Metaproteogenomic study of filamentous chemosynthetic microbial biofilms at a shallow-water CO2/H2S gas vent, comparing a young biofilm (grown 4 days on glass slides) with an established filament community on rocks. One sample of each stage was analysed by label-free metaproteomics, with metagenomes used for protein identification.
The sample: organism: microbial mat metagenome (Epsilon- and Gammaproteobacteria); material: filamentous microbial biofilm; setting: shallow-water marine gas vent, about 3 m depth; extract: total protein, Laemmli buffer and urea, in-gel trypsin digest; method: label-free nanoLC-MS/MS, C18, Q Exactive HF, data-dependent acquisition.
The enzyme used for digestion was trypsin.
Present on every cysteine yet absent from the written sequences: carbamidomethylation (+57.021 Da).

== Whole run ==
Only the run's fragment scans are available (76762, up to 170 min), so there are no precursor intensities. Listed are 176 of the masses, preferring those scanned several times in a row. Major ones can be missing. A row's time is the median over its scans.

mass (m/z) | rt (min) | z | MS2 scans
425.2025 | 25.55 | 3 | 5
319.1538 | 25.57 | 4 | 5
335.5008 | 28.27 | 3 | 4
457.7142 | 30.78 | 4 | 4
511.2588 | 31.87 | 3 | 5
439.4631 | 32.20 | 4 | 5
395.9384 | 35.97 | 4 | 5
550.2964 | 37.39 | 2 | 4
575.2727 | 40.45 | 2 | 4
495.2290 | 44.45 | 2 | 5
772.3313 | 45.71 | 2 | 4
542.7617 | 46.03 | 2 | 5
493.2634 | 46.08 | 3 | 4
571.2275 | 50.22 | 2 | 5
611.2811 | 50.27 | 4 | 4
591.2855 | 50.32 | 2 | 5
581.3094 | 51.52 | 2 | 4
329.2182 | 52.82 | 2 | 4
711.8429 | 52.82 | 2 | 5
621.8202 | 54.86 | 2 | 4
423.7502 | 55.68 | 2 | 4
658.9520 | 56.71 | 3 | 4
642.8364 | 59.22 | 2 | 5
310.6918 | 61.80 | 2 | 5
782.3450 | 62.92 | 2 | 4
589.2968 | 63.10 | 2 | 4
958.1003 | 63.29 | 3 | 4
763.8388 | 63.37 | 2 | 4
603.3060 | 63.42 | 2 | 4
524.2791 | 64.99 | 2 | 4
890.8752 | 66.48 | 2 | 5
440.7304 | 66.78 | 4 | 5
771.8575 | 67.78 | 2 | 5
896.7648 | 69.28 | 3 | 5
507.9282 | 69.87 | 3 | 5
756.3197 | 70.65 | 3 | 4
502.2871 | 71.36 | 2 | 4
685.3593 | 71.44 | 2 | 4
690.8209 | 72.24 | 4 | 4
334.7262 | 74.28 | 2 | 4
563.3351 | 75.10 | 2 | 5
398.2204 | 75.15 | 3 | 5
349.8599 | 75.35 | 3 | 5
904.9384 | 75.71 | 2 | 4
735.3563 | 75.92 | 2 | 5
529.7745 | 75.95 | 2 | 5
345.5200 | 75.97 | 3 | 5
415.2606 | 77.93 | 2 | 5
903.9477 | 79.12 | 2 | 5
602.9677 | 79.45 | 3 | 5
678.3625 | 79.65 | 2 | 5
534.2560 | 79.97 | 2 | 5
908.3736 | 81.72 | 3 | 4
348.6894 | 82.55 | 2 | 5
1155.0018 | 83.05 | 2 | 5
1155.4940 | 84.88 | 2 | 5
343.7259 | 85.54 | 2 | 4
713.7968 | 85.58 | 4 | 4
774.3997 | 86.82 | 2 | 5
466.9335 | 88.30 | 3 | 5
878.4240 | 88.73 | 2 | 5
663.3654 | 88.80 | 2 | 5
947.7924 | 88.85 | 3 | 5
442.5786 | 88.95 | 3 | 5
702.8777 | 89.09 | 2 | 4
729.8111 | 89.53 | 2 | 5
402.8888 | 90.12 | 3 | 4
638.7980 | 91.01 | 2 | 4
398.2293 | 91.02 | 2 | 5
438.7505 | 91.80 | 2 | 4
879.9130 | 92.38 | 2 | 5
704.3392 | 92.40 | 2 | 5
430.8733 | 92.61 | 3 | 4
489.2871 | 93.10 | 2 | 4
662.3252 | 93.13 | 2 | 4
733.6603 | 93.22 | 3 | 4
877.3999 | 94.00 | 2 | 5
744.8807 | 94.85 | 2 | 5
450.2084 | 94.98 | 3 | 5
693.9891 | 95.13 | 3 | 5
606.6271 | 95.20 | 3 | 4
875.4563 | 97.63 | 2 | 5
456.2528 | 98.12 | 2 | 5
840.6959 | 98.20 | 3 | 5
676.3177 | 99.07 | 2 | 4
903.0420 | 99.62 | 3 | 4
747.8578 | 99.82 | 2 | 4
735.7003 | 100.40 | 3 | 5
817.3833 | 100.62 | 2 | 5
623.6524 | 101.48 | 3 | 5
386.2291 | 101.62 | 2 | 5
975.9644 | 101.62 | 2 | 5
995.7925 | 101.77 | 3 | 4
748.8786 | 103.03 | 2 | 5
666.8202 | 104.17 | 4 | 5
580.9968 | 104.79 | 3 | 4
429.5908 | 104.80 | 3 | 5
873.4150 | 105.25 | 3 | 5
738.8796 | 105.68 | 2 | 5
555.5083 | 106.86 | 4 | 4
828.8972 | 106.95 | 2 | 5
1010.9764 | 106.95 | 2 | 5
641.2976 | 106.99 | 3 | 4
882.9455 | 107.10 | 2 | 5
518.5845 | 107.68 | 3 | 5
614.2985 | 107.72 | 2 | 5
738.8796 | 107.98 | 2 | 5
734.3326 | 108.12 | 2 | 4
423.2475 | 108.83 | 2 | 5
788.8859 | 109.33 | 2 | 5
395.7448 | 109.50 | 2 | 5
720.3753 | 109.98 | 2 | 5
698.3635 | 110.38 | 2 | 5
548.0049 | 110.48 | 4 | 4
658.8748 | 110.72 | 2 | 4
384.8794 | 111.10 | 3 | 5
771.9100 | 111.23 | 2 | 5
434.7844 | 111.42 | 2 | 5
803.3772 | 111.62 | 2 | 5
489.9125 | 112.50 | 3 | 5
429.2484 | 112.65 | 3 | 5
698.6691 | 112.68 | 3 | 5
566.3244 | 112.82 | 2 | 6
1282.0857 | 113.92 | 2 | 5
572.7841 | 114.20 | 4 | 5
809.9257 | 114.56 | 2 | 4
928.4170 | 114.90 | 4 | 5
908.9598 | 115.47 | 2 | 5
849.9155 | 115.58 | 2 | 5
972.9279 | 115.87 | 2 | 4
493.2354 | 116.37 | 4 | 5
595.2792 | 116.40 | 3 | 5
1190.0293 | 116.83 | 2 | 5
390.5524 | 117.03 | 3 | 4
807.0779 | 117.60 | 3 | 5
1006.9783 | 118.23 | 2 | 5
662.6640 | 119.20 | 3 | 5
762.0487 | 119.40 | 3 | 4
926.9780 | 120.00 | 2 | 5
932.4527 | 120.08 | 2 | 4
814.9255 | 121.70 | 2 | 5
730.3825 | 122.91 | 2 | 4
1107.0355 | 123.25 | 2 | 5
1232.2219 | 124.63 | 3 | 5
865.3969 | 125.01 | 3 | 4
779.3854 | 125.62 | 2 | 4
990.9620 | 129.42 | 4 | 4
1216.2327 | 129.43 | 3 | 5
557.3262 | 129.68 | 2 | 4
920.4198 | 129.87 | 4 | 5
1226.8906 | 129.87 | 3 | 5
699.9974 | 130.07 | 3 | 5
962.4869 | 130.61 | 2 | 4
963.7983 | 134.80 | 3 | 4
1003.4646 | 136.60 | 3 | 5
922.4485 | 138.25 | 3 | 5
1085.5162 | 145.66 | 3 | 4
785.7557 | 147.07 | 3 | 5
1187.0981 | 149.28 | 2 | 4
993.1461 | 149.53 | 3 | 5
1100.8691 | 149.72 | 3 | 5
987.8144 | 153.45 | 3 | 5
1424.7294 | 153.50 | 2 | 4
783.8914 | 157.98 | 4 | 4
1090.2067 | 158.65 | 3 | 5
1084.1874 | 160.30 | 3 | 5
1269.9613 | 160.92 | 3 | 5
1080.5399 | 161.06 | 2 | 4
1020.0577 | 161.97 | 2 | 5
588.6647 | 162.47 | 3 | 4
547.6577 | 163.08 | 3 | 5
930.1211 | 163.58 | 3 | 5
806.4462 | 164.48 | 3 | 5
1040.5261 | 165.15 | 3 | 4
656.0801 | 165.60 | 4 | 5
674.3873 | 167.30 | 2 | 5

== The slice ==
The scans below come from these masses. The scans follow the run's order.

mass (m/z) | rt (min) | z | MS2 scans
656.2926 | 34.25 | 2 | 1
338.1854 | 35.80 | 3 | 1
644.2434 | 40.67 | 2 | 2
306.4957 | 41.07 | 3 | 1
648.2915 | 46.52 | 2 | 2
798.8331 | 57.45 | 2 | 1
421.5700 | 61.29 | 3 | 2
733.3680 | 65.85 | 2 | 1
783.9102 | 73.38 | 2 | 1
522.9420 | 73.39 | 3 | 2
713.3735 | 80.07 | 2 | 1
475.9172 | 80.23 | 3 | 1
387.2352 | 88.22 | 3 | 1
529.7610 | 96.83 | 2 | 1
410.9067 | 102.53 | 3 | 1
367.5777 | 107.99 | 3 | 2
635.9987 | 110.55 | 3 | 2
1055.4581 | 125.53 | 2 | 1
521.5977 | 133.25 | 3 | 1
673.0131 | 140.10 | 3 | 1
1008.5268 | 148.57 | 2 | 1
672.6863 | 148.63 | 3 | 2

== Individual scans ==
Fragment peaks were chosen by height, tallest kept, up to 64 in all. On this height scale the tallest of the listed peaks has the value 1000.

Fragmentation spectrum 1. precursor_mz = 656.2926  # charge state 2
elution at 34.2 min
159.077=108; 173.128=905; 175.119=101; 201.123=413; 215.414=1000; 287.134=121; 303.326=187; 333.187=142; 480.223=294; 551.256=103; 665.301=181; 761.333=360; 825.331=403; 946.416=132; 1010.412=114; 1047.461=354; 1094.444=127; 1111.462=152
Shortlist:
#1 SITGQCNAM(ox)GTR [99%]
Interpreted peaks: 175.12: y1, 333.19: y3, 480.22: y4, 551.26: y5, 665.30: y6, 825.33: y7, 1010.41: y9, 1111.46: y10, 201.12: b2, 761.33: y7-CH4SO, 946.42: y9-CH4SO, 1047.46: y10-CH4SO, 1094.44: y10-NH3, 173.13: a2, 159.08: internal-TG, 287.13: internal-TGQ

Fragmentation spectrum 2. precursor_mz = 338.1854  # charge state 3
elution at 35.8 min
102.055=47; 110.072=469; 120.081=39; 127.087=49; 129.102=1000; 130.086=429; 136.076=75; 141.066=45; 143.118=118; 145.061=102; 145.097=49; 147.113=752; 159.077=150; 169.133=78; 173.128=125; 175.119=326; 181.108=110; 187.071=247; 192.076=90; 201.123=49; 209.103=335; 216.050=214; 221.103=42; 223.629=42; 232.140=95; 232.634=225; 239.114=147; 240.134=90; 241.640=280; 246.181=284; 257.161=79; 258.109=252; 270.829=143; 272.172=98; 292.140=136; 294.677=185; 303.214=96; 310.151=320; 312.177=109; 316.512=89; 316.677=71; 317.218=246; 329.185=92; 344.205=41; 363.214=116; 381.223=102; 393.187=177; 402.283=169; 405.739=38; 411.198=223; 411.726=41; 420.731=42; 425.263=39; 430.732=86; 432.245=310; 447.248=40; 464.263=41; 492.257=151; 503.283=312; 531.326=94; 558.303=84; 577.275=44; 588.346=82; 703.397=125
Shortlist: no reliable match

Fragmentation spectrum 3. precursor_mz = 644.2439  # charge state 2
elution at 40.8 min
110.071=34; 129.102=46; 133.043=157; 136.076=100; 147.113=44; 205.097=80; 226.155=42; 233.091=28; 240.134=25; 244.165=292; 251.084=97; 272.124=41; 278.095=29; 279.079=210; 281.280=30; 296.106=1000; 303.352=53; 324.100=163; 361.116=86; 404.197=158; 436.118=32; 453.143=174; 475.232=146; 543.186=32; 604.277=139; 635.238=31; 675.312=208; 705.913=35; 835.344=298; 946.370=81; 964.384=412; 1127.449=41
Shortlist:
#1 CYECAEACPK [99%]
Interpreted peaks: 147.11: y1, 244.17: y2, 404.20: y3, 475.23: y4, 604.28: y5, 675.31: y6, 835.34: y7, 964.38: y8, 1127.45: y9, 324.10: b2, 453.14: b3, 129.10: y1-H2O, 226.16: y2-H2O, 946.37: y8-H2O, 133.04: a1, 296.11: a2, 635.24: precursor-H2O++, 272.12: internal-AEA, 361.12: internal-ECA, 136.08: immonium Y

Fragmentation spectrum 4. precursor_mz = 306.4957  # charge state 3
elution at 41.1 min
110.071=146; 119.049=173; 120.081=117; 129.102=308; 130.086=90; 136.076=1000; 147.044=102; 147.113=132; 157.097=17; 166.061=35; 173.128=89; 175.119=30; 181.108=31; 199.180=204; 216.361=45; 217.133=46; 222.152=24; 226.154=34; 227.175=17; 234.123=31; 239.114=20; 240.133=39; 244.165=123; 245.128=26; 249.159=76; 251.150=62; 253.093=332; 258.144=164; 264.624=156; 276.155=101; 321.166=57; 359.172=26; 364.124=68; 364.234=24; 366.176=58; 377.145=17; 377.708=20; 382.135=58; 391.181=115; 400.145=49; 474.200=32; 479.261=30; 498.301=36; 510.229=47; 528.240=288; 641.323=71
Shortlist:
#1 YLIHDEK [99%]
Interpreted peaks: 147.11: y1, 276.16: y2, 391.18: y3, 528.24: y4, 264.62: y4++, 641.32: y5, 321.17: y5++, 377.71: y6++, 129.10: y1-H2O, 130.09: y1-NH3, 258.14: y2-H2O, 510.23: y4-H2O, 249.16: a2, 199.18: internal-LI-CO, 227.18: internal-LI, 251.15: internal-IH, 253.09: internal-HD, 364.12: internal-HDE-H2O, 364.23: internal-LIH, 366.18: internal-IHD, 382.14: internal-HDE, 479.26: internal-LIHD, 110.07: immonium H, 136.08: immonium Y

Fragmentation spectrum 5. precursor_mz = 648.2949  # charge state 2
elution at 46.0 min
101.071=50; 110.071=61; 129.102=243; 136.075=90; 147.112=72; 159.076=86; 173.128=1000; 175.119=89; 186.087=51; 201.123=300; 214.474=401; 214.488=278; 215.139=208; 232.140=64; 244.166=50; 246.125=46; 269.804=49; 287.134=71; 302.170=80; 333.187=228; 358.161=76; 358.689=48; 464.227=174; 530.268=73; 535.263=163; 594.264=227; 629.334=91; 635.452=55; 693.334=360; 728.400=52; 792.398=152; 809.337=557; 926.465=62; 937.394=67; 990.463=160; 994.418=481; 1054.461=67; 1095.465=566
Compared with scan 1, this peptide measures about 16.00 Da lighter. The peaks in common include that scan's b2, y1 and y3. Moved by the same mass: that scan's y4 to 464.23, y5 to 535.26, y7 to 809.34, y9 to 994.42, y10 to 1095.47.
Shortlist:
#1 SITGQCNAMGTR [99%]
Interpreted peaks: 175.12: y1, 333.19: y3, 464.23: y4, 535.26: y5, 809.34: y7, 937.39: y8, 994.42: y9, 1095.47: y10, 201.12: b2, 302.17: b3, 173.13: a2, 159.08: internal-TG, 186.09: internal-GQ, 215.14: internal-IT, 287.13: internal-TGQ, 101.07: immonium Q

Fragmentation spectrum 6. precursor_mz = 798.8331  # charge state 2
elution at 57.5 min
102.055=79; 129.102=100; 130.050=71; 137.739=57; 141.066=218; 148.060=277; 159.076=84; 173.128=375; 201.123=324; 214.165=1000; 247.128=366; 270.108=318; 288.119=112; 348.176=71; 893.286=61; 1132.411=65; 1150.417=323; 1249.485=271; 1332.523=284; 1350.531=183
Shortlist:
#1 GTEMDDEDKEVTVE [99%]
Interpreted peaks: 148.06: y1, 247.13: y2, 348.18: y3, 159.08: b2, 288.12: b3, 893.29: b8, 1150.42: b10, 1249.49: b11, 1350.53: b12, 130.05: y1-H2O, 141.07: b2-H2O, 270.11: b3-H2O, 1132.41: b10-H2O, 1332.52: b12-H2O, 173.13: internal-VT-CO, 201.12: internal-VT, 102.06: immonium E

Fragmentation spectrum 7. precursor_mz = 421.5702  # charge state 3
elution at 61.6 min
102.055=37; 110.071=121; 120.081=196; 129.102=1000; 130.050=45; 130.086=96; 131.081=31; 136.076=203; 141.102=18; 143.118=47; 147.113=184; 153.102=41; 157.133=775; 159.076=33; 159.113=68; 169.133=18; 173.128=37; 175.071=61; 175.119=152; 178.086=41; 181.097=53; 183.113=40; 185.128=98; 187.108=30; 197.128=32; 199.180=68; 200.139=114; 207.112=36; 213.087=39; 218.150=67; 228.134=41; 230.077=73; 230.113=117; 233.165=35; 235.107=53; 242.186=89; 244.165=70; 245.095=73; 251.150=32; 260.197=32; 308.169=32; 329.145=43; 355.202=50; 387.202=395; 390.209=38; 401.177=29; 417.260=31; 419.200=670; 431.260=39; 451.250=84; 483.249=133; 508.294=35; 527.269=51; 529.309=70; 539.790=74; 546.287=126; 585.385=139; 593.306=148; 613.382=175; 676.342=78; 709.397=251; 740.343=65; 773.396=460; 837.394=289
Shortlist:
#1 AILKPM(ox)GLM(ox)TR [99%]
Interpreted peaks: 175.12: y1, 593.31: y5, 740.34: y6, 837.39: y7, 419.20: y7++, 483.25: y8++, 539.79: y9++, 185.13: b2, 529.31: y5-CH4SO, 676.34: y6-CH4SO, 773.40: y7-CH4SO, 387.20: y7-CH4SO++, 451.25: y8-CH4SO++, 157.13: a2

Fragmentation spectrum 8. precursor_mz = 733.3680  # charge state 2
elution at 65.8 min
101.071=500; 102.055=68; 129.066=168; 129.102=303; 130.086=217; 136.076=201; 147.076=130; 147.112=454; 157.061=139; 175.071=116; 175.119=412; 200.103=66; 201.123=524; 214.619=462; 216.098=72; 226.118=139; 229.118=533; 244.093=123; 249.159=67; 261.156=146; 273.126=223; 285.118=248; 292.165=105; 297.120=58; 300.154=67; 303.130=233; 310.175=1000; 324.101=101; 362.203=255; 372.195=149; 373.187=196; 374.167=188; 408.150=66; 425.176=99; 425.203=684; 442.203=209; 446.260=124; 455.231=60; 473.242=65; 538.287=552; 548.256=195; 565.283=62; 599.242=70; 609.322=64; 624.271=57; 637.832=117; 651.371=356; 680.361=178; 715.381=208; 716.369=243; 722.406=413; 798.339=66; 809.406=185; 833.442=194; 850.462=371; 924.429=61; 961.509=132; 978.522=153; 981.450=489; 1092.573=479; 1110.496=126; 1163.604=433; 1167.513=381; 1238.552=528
Shortlist:
#1 SSQANQQAIIDYK [99%]
Interpreted peaks: 147.11: y1, 310.18: y2, 425.20: y3, 538.29: y4, 651.37: y5, 722.41: y6, 850.46: y7, 978.52: y8, 1092.57: y9, 1163.60: y10, 175.07: b2, 303.13: b3, 374.17: b4, 129.10: y1-H2O, 130.09: y1-NH3, 292.17: y2-H2O, 833.44: y7-NH3, 157.06: b2-H2O, 285.12: b3-H2O, 599.24: b6-NH3, 798.34: b8-NH3, 147.08: a2, 200.10: internal-QA, 201.12: internal-ID-CO, 216.10: internal-SQ, 229.12: internal-ID, 442.20: internal-QANQ, 101.07: immonium Q, 136.08: immonium Y

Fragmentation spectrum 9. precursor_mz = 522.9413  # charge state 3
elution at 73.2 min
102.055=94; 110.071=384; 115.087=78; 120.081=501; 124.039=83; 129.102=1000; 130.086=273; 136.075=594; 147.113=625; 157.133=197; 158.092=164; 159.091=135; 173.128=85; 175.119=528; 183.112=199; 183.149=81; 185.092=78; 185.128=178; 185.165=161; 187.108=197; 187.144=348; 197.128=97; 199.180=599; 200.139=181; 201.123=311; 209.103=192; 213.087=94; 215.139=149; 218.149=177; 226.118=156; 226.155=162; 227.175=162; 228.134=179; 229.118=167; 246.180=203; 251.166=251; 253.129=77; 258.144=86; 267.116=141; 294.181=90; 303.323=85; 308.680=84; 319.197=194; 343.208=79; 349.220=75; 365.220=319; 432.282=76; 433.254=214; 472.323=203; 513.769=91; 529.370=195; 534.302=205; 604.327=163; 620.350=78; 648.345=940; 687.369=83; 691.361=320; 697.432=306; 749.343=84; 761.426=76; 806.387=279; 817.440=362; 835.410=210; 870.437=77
Shortlist:
#1 RYITNLDSGDITAK [99%]
Interpreted peaks: 147.11: y1, 218.15: y2, 319.20: y3, 432.28: y4, 604.33: y6, 691.36: y7, 806.39: y8, 433.25: b3, 534.30: b4, 648.35: b5, 761.43: b6, 129.10: y1-H2O, 130.09: y1-NH3, 200.14: y2-H2O, 201.12: y2-NH3, 620.35: a5, 136.08: immonium Y

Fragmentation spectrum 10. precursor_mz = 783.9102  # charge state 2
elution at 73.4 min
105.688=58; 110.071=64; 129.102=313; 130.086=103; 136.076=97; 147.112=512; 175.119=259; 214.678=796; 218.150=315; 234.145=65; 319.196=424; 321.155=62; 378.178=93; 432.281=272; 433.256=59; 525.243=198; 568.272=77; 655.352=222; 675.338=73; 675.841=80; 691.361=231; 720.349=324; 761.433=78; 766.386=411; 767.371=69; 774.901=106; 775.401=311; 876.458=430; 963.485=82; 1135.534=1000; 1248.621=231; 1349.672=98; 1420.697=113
The same neutral mass as scan 9, at another charge and at about the same time. Recurring here: scan 9's b3, b6, y1, y2, y3, y4 and y7.
Shortlist:
#1 RYITNLDSGDITAK [99%]
Interpreted peaks: 147.11: y1, 218.15: y2, 319.20: y3, 432.28: y4, 691.36: y7, 433.26: b3, 761.43: b6, 876.46: b7, 963.49: b8, 1135.53: b10, 568.27: b10++, 1248.62: b11, 1349.67: b12, 675.34: b12++, 1420.70: b13, 129.10: y1-H2O, 130.09: y1-NH3, 774.90: precursor-H2O++, 775.40: precursor-NH3++, 136.08: immonium Y, 675.84: b12++ isotope

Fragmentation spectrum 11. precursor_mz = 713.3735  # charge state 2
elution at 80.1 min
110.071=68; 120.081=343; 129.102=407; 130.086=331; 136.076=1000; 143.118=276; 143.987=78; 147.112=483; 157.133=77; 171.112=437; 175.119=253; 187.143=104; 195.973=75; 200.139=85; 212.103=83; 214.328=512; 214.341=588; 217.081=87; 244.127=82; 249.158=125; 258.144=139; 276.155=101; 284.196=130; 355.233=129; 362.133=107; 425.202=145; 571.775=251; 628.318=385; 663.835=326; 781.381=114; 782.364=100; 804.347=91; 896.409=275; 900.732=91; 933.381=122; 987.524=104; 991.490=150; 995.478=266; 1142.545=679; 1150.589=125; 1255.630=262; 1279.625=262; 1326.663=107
Shortlist:
#1 VAIFVDRGEYEK [99%]
Interpreted peaks: 147.11: y1, 276.16: y2, 781.38: y6, 896.41: y7, 995.48: y8, 1142.55: y9, 571.78: y9++, 1255.63: y10, 628.32: y10++, 1326.66: y11, 663.84: y11++, 171.11: b2, 284.20: b3, 987.52: b9, 1150.59: b10, 1279.63: b11, 129.10: y1-H2O, 130.09: y1-NH3, 258.14: y2-H2O, 143.12: a2, 120.08: immonium F, 136.08: immonium Y

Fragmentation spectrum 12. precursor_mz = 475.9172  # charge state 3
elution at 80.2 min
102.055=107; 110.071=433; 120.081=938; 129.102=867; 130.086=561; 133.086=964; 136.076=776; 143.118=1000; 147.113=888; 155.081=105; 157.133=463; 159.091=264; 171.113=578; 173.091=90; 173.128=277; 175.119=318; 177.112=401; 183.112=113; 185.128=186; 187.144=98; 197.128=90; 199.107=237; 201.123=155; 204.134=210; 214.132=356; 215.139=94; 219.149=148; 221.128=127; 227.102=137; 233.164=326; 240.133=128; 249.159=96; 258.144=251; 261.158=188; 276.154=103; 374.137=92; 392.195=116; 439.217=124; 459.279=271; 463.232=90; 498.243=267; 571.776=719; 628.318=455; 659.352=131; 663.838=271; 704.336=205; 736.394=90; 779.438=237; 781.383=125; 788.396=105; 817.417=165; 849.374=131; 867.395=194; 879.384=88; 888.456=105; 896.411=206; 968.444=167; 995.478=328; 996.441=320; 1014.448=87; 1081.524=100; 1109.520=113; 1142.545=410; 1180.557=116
Same neutral mass as scan 11, in a different charge state and at about the same time. Recurring here: scan 11's y2, y6, y7, y8, y9, y9++, y10++ and y11++.
Shortlist:
#1 VAIFVDRGEYEK [99%]
Interpreted peaks: 147.11: y1, 276.15: y2, 439.22: y3, 781.38: y6, 896.41: y7, 995.48: y8, 498.24: y8++, 1142.55: y9, 571.78: y9++, 628.32: y10++, 663.84: y11++, 171.11: b2, 129.10: y1-H2O, 130.09: y1-NH3, 258.14: y2-H2O, 879.38: y7-NH3, 143.12: a2, 157.13: internal-AI-CO, 185.13: internal-AI, 214.13: internal-RG, 233.16: internal-IF-CO, 261.16: internal-IF, 102.06: immonium E, 120.08: immonium F, 136.08: immonium Y

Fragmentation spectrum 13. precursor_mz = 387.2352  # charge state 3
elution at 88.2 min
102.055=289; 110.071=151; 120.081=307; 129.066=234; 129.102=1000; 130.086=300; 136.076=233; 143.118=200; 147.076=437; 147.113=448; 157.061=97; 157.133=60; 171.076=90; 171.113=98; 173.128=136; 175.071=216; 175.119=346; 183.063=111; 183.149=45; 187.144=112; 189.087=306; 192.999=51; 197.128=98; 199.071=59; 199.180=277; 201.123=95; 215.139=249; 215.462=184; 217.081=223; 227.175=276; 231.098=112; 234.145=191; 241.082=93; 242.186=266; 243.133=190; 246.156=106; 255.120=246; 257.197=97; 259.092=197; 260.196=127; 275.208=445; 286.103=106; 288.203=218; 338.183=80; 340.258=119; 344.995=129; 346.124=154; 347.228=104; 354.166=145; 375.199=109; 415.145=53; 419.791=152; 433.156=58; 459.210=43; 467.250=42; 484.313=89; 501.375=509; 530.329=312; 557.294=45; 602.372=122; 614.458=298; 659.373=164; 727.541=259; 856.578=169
Shortlist:
#1 SSEELLLLKK [99%]
Interpreted peaks: 147.11: y1, 275.21: y2, 501.38: y4, 614.46: y5, 727.54: y6, 856.58: y7, 175.07: b2, 433.16: b4, 129.10: y1-H2O, 130.09: y1-NH3, 257.20: y2-H2O, 419.79: y7-H2O++, 484.31: y8-H2O++, 157.06: b2-H2O, 286.10: b3-H2O, 415.15: b4-H2O, 147.08: a2, 340.26: internal-LLL, 346.12: internal-SEE, 459.21: internal-SEEL, 102.06: immonium E

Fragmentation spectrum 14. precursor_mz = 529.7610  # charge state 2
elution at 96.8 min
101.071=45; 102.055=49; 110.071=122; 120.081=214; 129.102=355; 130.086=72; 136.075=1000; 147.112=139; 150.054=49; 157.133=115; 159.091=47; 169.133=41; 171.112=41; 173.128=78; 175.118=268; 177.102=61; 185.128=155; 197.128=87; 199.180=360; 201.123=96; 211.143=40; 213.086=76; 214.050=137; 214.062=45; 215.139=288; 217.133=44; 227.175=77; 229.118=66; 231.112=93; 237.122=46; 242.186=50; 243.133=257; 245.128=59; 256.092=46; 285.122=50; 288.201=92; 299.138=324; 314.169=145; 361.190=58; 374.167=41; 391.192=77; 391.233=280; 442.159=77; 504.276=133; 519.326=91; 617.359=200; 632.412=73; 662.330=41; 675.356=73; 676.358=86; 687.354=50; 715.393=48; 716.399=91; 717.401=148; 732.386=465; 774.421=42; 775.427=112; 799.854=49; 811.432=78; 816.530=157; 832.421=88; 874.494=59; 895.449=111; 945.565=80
Shortlist:
#1 YYDLLSER [95%]
Interpreted peaks: 175.12: y1, 391.19: y3, 504.28: y4, 617.36: y5, 732.39: y6, 895.45: y7, 442.16: b3, 374.17: y3-NH3, 299.14: a2, 102.06: immonium E, 136.08: immonium Y

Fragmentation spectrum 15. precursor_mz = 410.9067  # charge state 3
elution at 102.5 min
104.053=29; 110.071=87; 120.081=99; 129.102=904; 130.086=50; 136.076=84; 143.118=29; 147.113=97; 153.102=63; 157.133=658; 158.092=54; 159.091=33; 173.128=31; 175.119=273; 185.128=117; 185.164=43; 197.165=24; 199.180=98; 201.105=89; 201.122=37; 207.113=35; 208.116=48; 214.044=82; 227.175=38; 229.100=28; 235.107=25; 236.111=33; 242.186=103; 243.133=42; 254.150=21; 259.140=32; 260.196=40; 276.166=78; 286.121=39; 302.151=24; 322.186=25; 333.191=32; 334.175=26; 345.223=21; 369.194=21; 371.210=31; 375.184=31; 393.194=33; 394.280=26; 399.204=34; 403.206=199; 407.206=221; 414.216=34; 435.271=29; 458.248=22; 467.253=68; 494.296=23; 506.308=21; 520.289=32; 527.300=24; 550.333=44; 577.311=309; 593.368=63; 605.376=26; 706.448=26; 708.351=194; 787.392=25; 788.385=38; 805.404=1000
Relative to scan 7, the neutral mass is about 31.99 Da lighter. The peaks in common include that scan's b2 and y1. Moved by the same mass, divided by the ion's charge: scan 7's y6 to 708.35, y7 to 805.40, y7++ to 403.21, y8++ to 467.25.
Shortlist:
#1 AILKPMGLMTR [99%]
Interpreted peaks: 175.12: y1, 276.17: y2, 407.21: y3, 520.29: y4, 577.31: y5, 708.35: y6, 805.40: y7, 403.21: y7++, 467.25: y8++, 185.13: b2, 158.09: y1-NH3, 259.14: y2-NH3, 787.39: y7-H2O, 788.39: y7-NH3, 458.25: y8-H2O++, 157.13: a2, 199.18: internal-IL-CO, 201.11: internal-PM-CO, 227.18: internal-IL, 229.10: internal-PM, 242.19: internal-LK, 286.12: internal-PMG, 302.15: internal-MGL, 399.20: internal-PMGL, 414.22: internal-KPMG, 104.05: immonium M

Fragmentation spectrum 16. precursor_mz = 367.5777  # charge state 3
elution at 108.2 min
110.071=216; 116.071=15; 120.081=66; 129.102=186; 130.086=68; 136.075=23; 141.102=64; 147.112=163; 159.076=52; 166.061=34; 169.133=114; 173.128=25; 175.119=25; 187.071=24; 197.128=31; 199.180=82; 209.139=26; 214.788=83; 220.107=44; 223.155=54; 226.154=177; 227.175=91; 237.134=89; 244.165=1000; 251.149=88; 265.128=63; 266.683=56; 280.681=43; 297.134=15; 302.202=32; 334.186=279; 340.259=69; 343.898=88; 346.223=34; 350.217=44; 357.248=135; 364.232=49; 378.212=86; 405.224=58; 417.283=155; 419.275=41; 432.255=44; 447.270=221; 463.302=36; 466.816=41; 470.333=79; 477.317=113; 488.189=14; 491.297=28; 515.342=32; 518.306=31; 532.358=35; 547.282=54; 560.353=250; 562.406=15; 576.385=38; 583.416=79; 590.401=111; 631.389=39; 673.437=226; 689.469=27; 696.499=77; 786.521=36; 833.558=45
Shortlist:
#1 APIHVLIIPK [99%]
Interpreted peaks: 147.11: y1, 244.17: y2, 357.25: y3, 470.33: y4, 583.42: y5, 466.82: y8++, 515.34: y9++, 343.90: y9+++, 518.31: b5, 631.39: b6, 129.10: y1-H2O, 130.09: y1-NH3, 226.15: y2-H2O, 141.10: a2, 340.26: internal-LII, 350.22: internal-IHV, 447.27: internal-PIHV, 463.30: internal-IHVL, 560.35: internal-PIHVL, 673.44: internal-PIHVLI, 110.07: immonium H

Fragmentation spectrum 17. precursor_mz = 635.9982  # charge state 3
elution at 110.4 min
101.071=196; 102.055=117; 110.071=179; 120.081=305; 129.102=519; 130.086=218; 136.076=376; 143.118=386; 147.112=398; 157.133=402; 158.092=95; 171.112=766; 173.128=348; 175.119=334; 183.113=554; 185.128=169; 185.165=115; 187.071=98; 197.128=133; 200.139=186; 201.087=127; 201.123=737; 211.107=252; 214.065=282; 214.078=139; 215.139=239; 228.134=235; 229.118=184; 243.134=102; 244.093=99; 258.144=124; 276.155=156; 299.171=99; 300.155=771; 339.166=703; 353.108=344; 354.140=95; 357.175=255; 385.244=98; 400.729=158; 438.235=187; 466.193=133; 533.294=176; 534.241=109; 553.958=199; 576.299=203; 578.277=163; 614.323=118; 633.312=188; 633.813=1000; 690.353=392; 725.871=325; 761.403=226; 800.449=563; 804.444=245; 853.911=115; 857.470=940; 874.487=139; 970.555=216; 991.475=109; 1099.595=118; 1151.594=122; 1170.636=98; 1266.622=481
Shortlist:
#1 EVQVAIN(deam)GGYIKVEEEK [99%]
Interpreted peaks: 147.11: y1, 276.16: y2, 534.24: y4, 633.31: y5, 761.40: y6, 874.49: y7, 1151.59: y10, 576.30: y10++, 1266.62: y11, 633.81: y11++, 690.35: y12++, 725.87: y13++, 229.12: b2, 357.18: b3, 129.10: y1-H2O, 130.09: y1-NH3, 258.14: y2-H2O, 211.11: b2-H2O, 339.17: b3-H2O, 438.24: b4-H2O, 102.06: a1, 201.12: a2, 143.12: internal-VA-CO, 157.13: internal-AI-CO, 171.11: internal-VA, 185.13: internal-AI, 200.14: internal-VQ-CO, 228.13: internal-VQ, 299.17: internal-QVA, 300.16: internal-AIN(deam), 101.07: immonium Q, 136.08: immonium Y

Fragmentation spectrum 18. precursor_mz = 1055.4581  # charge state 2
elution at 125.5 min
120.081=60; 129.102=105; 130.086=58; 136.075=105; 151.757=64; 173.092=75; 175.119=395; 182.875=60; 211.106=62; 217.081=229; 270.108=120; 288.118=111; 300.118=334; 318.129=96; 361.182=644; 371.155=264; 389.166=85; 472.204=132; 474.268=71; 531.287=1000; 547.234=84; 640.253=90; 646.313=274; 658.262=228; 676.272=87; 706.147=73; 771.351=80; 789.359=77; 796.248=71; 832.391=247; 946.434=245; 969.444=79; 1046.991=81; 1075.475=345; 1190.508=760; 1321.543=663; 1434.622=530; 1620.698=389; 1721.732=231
Shortlist:
#1 TDTATGELMEDNWDGIGER [95%]
Interpreted peaks: 175.12: y1, 361.18: y3, 474.27: y4, 531.29: y5, 646.31: y6, 832.39: y7, 946.43: y8, 1190.51: y10, 1321.54: y11, 1434.62: y12, 1620.70: y14, 1721.73: y15, 217.08: b2, 318.13: b3, 389.17: b4, 547.23: b6, 676.27: b7, 789.36: b8, 300.12: b3-H2O, 371.16: b4-H2O, 472.20: b5-H2O, 658.26: b7-H2O, 771.35: b8-H2O, 173.09: internal-TA, 270.11: internal-DTA-H2O, 288.12: internal-DTA

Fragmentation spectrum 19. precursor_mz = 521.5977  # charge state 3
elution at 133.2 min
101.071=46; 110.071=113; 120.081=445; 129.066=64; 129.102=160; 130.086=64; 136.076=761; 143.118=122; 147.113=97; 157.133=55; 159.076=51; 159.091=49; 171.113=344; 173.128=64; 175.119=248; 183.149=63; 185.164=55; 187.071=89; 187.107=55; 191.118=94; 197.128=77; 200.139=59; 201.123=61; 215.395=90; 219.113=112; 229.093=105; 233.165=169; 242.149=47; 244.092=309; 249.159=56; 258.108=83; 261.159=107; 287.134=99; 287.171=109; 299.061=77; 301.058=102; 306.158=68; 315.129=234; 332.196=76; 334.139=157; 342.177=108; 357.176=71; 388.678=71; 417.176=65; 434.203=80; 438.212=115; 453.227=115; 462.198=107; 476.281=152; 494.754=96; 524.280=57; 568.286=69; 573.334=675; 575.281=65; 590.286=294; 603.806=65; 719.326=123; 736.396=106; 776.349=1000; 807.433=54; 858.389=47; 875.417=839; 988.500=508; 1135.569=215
Shortlist:
#1 IGADAFLVGEHFMR [99%]
Interpreted peaks: 175.12: y1, 306.16: y2, 453.23: y3, 590.29: y4, 719.33: y5, 776.35: y6, 388.68: y6++, 875.42: y7, 438.21: y7++, 988.50: y8, 494.75: y8++, 1135.57: y9, 568.29: y9++, 603.81: y10++, 171.11: b2, 242.15: b3, 357.18: b4, 575.28: b6, 287.13: y4-NH3++, 858.39: y7-NH3, 143.12: a2, 101.07: internal-GA-CO, 129.07: internal-GA, 159.08: internal-AD-CO, 187.07: internal-AD, 191.12: internal-AF-CO, 219.11: internal-AF, 233.17: internal-FL-CO, 244.09: internal-GAD, 258.11: internal-ADA, 261.16: internal-FL, 315.13: internal-GADA, 332.20: internal-AFL, 334.14: internal-DAF, 110.07: immonium H, 120.08: immonium F

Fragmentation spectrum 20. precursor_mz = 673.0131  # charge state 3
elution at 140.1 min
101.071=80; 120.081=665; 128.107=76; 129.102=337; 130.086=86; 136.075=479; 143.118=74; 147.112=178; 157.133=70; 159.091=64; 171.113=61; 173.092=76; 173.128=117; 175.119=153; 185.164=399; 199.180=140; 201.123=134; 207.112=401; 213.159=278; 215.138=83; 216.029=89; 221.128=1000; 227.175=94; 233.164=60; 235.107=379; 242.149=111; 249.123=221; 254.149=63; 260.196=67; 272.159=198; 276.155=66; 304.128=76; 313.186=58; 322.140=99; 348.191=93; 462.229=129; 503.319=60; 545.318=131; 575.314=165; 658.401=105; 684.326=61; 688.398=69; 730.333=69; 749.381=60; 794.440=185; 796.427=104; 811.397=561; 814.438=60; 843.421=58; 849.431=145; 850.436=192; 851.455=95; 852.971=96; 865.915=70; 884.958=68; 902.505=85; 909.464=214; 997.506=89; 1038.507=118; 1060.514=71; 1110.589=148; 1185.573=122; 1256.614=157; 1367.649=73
Shortlist:
#1 TFTGIIQAFEN(deam)YQDKLK [99%]
Interpreted peaks: 147.11: y1, 260.20: y2, 503.32: y4, 794.44: y6, 909.46: y7, 1038.51: y8, 1185.57: y9, 1256.61: y10, 749.38: y12++, 884.96: y15++, 249.12: b2, 129.10: y1-H2O, 130.09: y1-NH3, 1367.65: y11-NH3, 684.33: y11-NH3++, 814.44: b8-H2O, 221.13: a2, 254.15: internal-TGI-H2O, 272.16: internal-TGI, 313.19: internal-IQA, 101.07: immonium Q, 120.08: immonium F, 136.08: immonium Y

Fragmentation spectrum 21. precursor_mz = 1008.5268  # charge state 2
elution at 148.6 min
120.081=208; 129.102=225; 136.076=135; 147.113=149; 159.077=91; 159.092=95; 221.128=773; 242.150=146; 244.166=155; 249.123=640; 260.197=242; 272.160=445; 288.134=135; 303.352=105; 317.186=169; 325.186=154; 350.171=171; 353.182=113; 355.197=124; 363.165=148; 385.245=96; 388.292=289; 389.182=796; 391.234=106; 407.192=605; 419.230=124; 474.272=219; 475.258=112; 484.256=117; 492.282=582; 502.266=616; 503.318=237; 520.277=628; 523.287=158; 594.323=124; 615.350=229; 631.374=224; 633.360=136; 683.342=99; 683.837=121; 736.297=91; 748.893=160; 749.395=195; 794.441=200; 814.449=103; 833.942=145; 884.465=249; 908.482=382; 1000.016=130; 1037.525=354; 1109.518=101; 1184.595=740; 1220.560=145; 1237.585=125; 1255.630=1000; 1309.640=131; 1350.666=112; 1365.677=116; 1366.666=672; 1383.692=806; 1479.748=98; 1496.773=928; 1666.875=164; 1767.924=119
Against scan 20, the neutral mass is about 0.98 Da lighter. The peaks in common include scan 20's b2, y1, y2, y4 and y6. Moved by the same mass, divided by the ion's charge: that scan's y7 to 908.48, y8 to 1037.53, y9 to 1184.60, y10 to 1255.63, y12++ to 748.89.
Shortlist:
#1 TFTGIIQAFENYQDKLK [99%]
Interpreted peaks: 147.11: y1, 260.20: y2, 388.29: y3, 503.32: y4, 631.37: y5, 794.44: y6, 908.48: y7, 1037.53: y8, 1184.60: y9, 1255.63: y10, 1383.69: y11, 1496.77: y12, 748.89: y12++, 1666.88: y14, 833.94: y14++, 1767.92: y15, 884.47: y15++, 249.12: b2, 350.17: b3, 407.19: b4, 520.28: b5, 633.36: b6, 129.10: y1-H2O, 1365.68: y11-H2O, 1366.67: y11-NH3, 683.34: y11-H2O++, 683.84: y11-NH3++, 1479.75: y12-NH3, 389.18: b4-H2O, 502.27: b5-H2O, 615.35: b6-H2O, 814.45: b8-H2O, 221.13: a2, 492.28: a5, 1000.02: precursor-NH3++, 159.08: internal-TG, 242.15: internal-IQ, 272.16: internal-TGI, 385.25: internal-TGII, 419.23: internal-FTGI, 120.08: immonium F, 136.08: immonium Y, 749.40: y12++ isotope

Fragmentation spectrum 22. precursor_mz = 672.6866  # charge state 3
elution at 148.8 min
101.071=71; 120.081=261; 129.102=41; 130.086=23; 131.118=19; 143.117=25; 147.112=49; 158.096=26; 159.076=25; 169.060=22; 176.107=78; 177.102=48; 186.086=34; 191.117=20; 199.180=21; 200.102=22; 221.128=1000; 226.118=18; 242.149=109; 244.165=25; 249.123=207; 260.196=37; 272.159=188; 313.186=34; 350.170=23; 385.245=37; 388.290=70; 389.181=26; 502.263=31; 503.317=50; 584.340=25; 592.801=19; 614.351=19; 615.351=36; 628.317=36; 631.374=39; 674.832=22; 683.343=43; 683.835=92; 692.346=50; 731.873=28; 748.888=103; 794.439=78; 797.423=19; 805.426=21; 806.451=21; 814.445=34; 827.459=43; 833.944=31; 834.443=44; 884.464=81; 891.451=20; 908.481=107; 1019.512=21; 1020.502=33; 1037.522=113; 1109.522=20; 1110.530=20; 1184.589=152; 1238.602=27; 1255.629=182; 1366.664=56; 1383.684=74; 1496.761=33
Same neutral mass as scan 21, at another charge and at about the same time. Shared peaks include that scan's y8, y9, y10, y11, y12, y12++, y14++ and y15++.
Shortlist:
#1 TFTGIIQAFENYQDKLK [99%]
Interpreted peaks: 147.11: y1, 260.20: y2, 388.29: y3, 503.32: y4, 631.37: y5, 794.44: y6, 908.48: y7, 1037.52: y8, 1184.59: y9, 592.80: y9++, 1255.63: y10, 628.32: y10++, 1383.68: y11, 692.35: y11++, 1496.76: y12, 748.89: y12++, 805.43: y13++, 833.94: y14++, 884.46: y15++, 249.12: b2, 350.17: b3, 129.10: y1-H2O, 130.09: y1-NH3, 614.35: y5-NH3, 891.45: y7-NH3, 1019.51: y8-H2O, 1020.50: y8-NH3, 1238.60: y10-NH3, 1366.66: y11-NH3, 683.34: y11-H2O++, 683.84: y11-NH3++, 389.18: b4-H2O, 502.26: b5-H2O, 615.35: b6-H2O, 814.45: b8-H2O, 221.13: a2, 159.08: internal-TG, 200.10: internal-QA, 242.15: internal-IQ, 272.16: internal-TGI, 313.19: internal-IQA, 385.25: internal-TGII, 101.07: immonium Q, 120.08: immonium F, 834.44: y14++ isotope

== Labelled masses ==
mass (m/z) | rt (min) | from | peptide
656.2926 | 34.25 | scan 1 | SITGQCNAM(ox)GTR
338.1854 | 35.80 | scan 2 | not assigned
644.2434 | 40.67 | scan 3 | CYECAEACPK
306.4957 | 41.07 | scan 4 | YLIHDEK
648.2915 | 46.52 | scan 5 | SITGQCNAMGTR
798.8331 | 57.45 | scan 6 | GTEMDDEDKEVTVE
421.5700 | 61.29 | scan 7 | AILKPM(ox)GLM(ox)TR
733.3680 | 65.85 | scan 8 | SSQANQQAIIDYK
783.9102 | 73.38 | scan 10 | RYITNLDSGDITAK
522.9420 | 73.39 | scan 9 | RYITNLDSGDITAK
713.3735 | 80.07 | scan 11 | VAIFVDRGEYEK
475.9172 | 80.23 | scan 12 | VAIFVDRGEYEK
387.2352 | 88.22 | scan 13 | SSEELLLLKK
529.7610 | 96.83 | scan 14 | YYDLLSER
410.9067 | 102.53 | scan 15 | AILKPMGLMTR
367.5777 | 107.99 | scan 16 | APIHVLIIPK
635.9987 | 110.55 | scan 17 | EVQVAIN(deam)GGYIKVEEEK
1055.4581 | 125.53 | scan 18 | TDTATGELMEDNWDGIGER
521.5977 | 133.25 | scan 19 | IGADAFLVGEHFMR
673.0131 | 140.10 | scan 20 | TFTGIIQAFEN(deam)YQDKLK
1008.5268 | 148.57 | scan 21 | TFTGIIQAFENYQDKLK
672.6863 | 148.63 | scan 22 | TFTGIIQAFENYQDKLK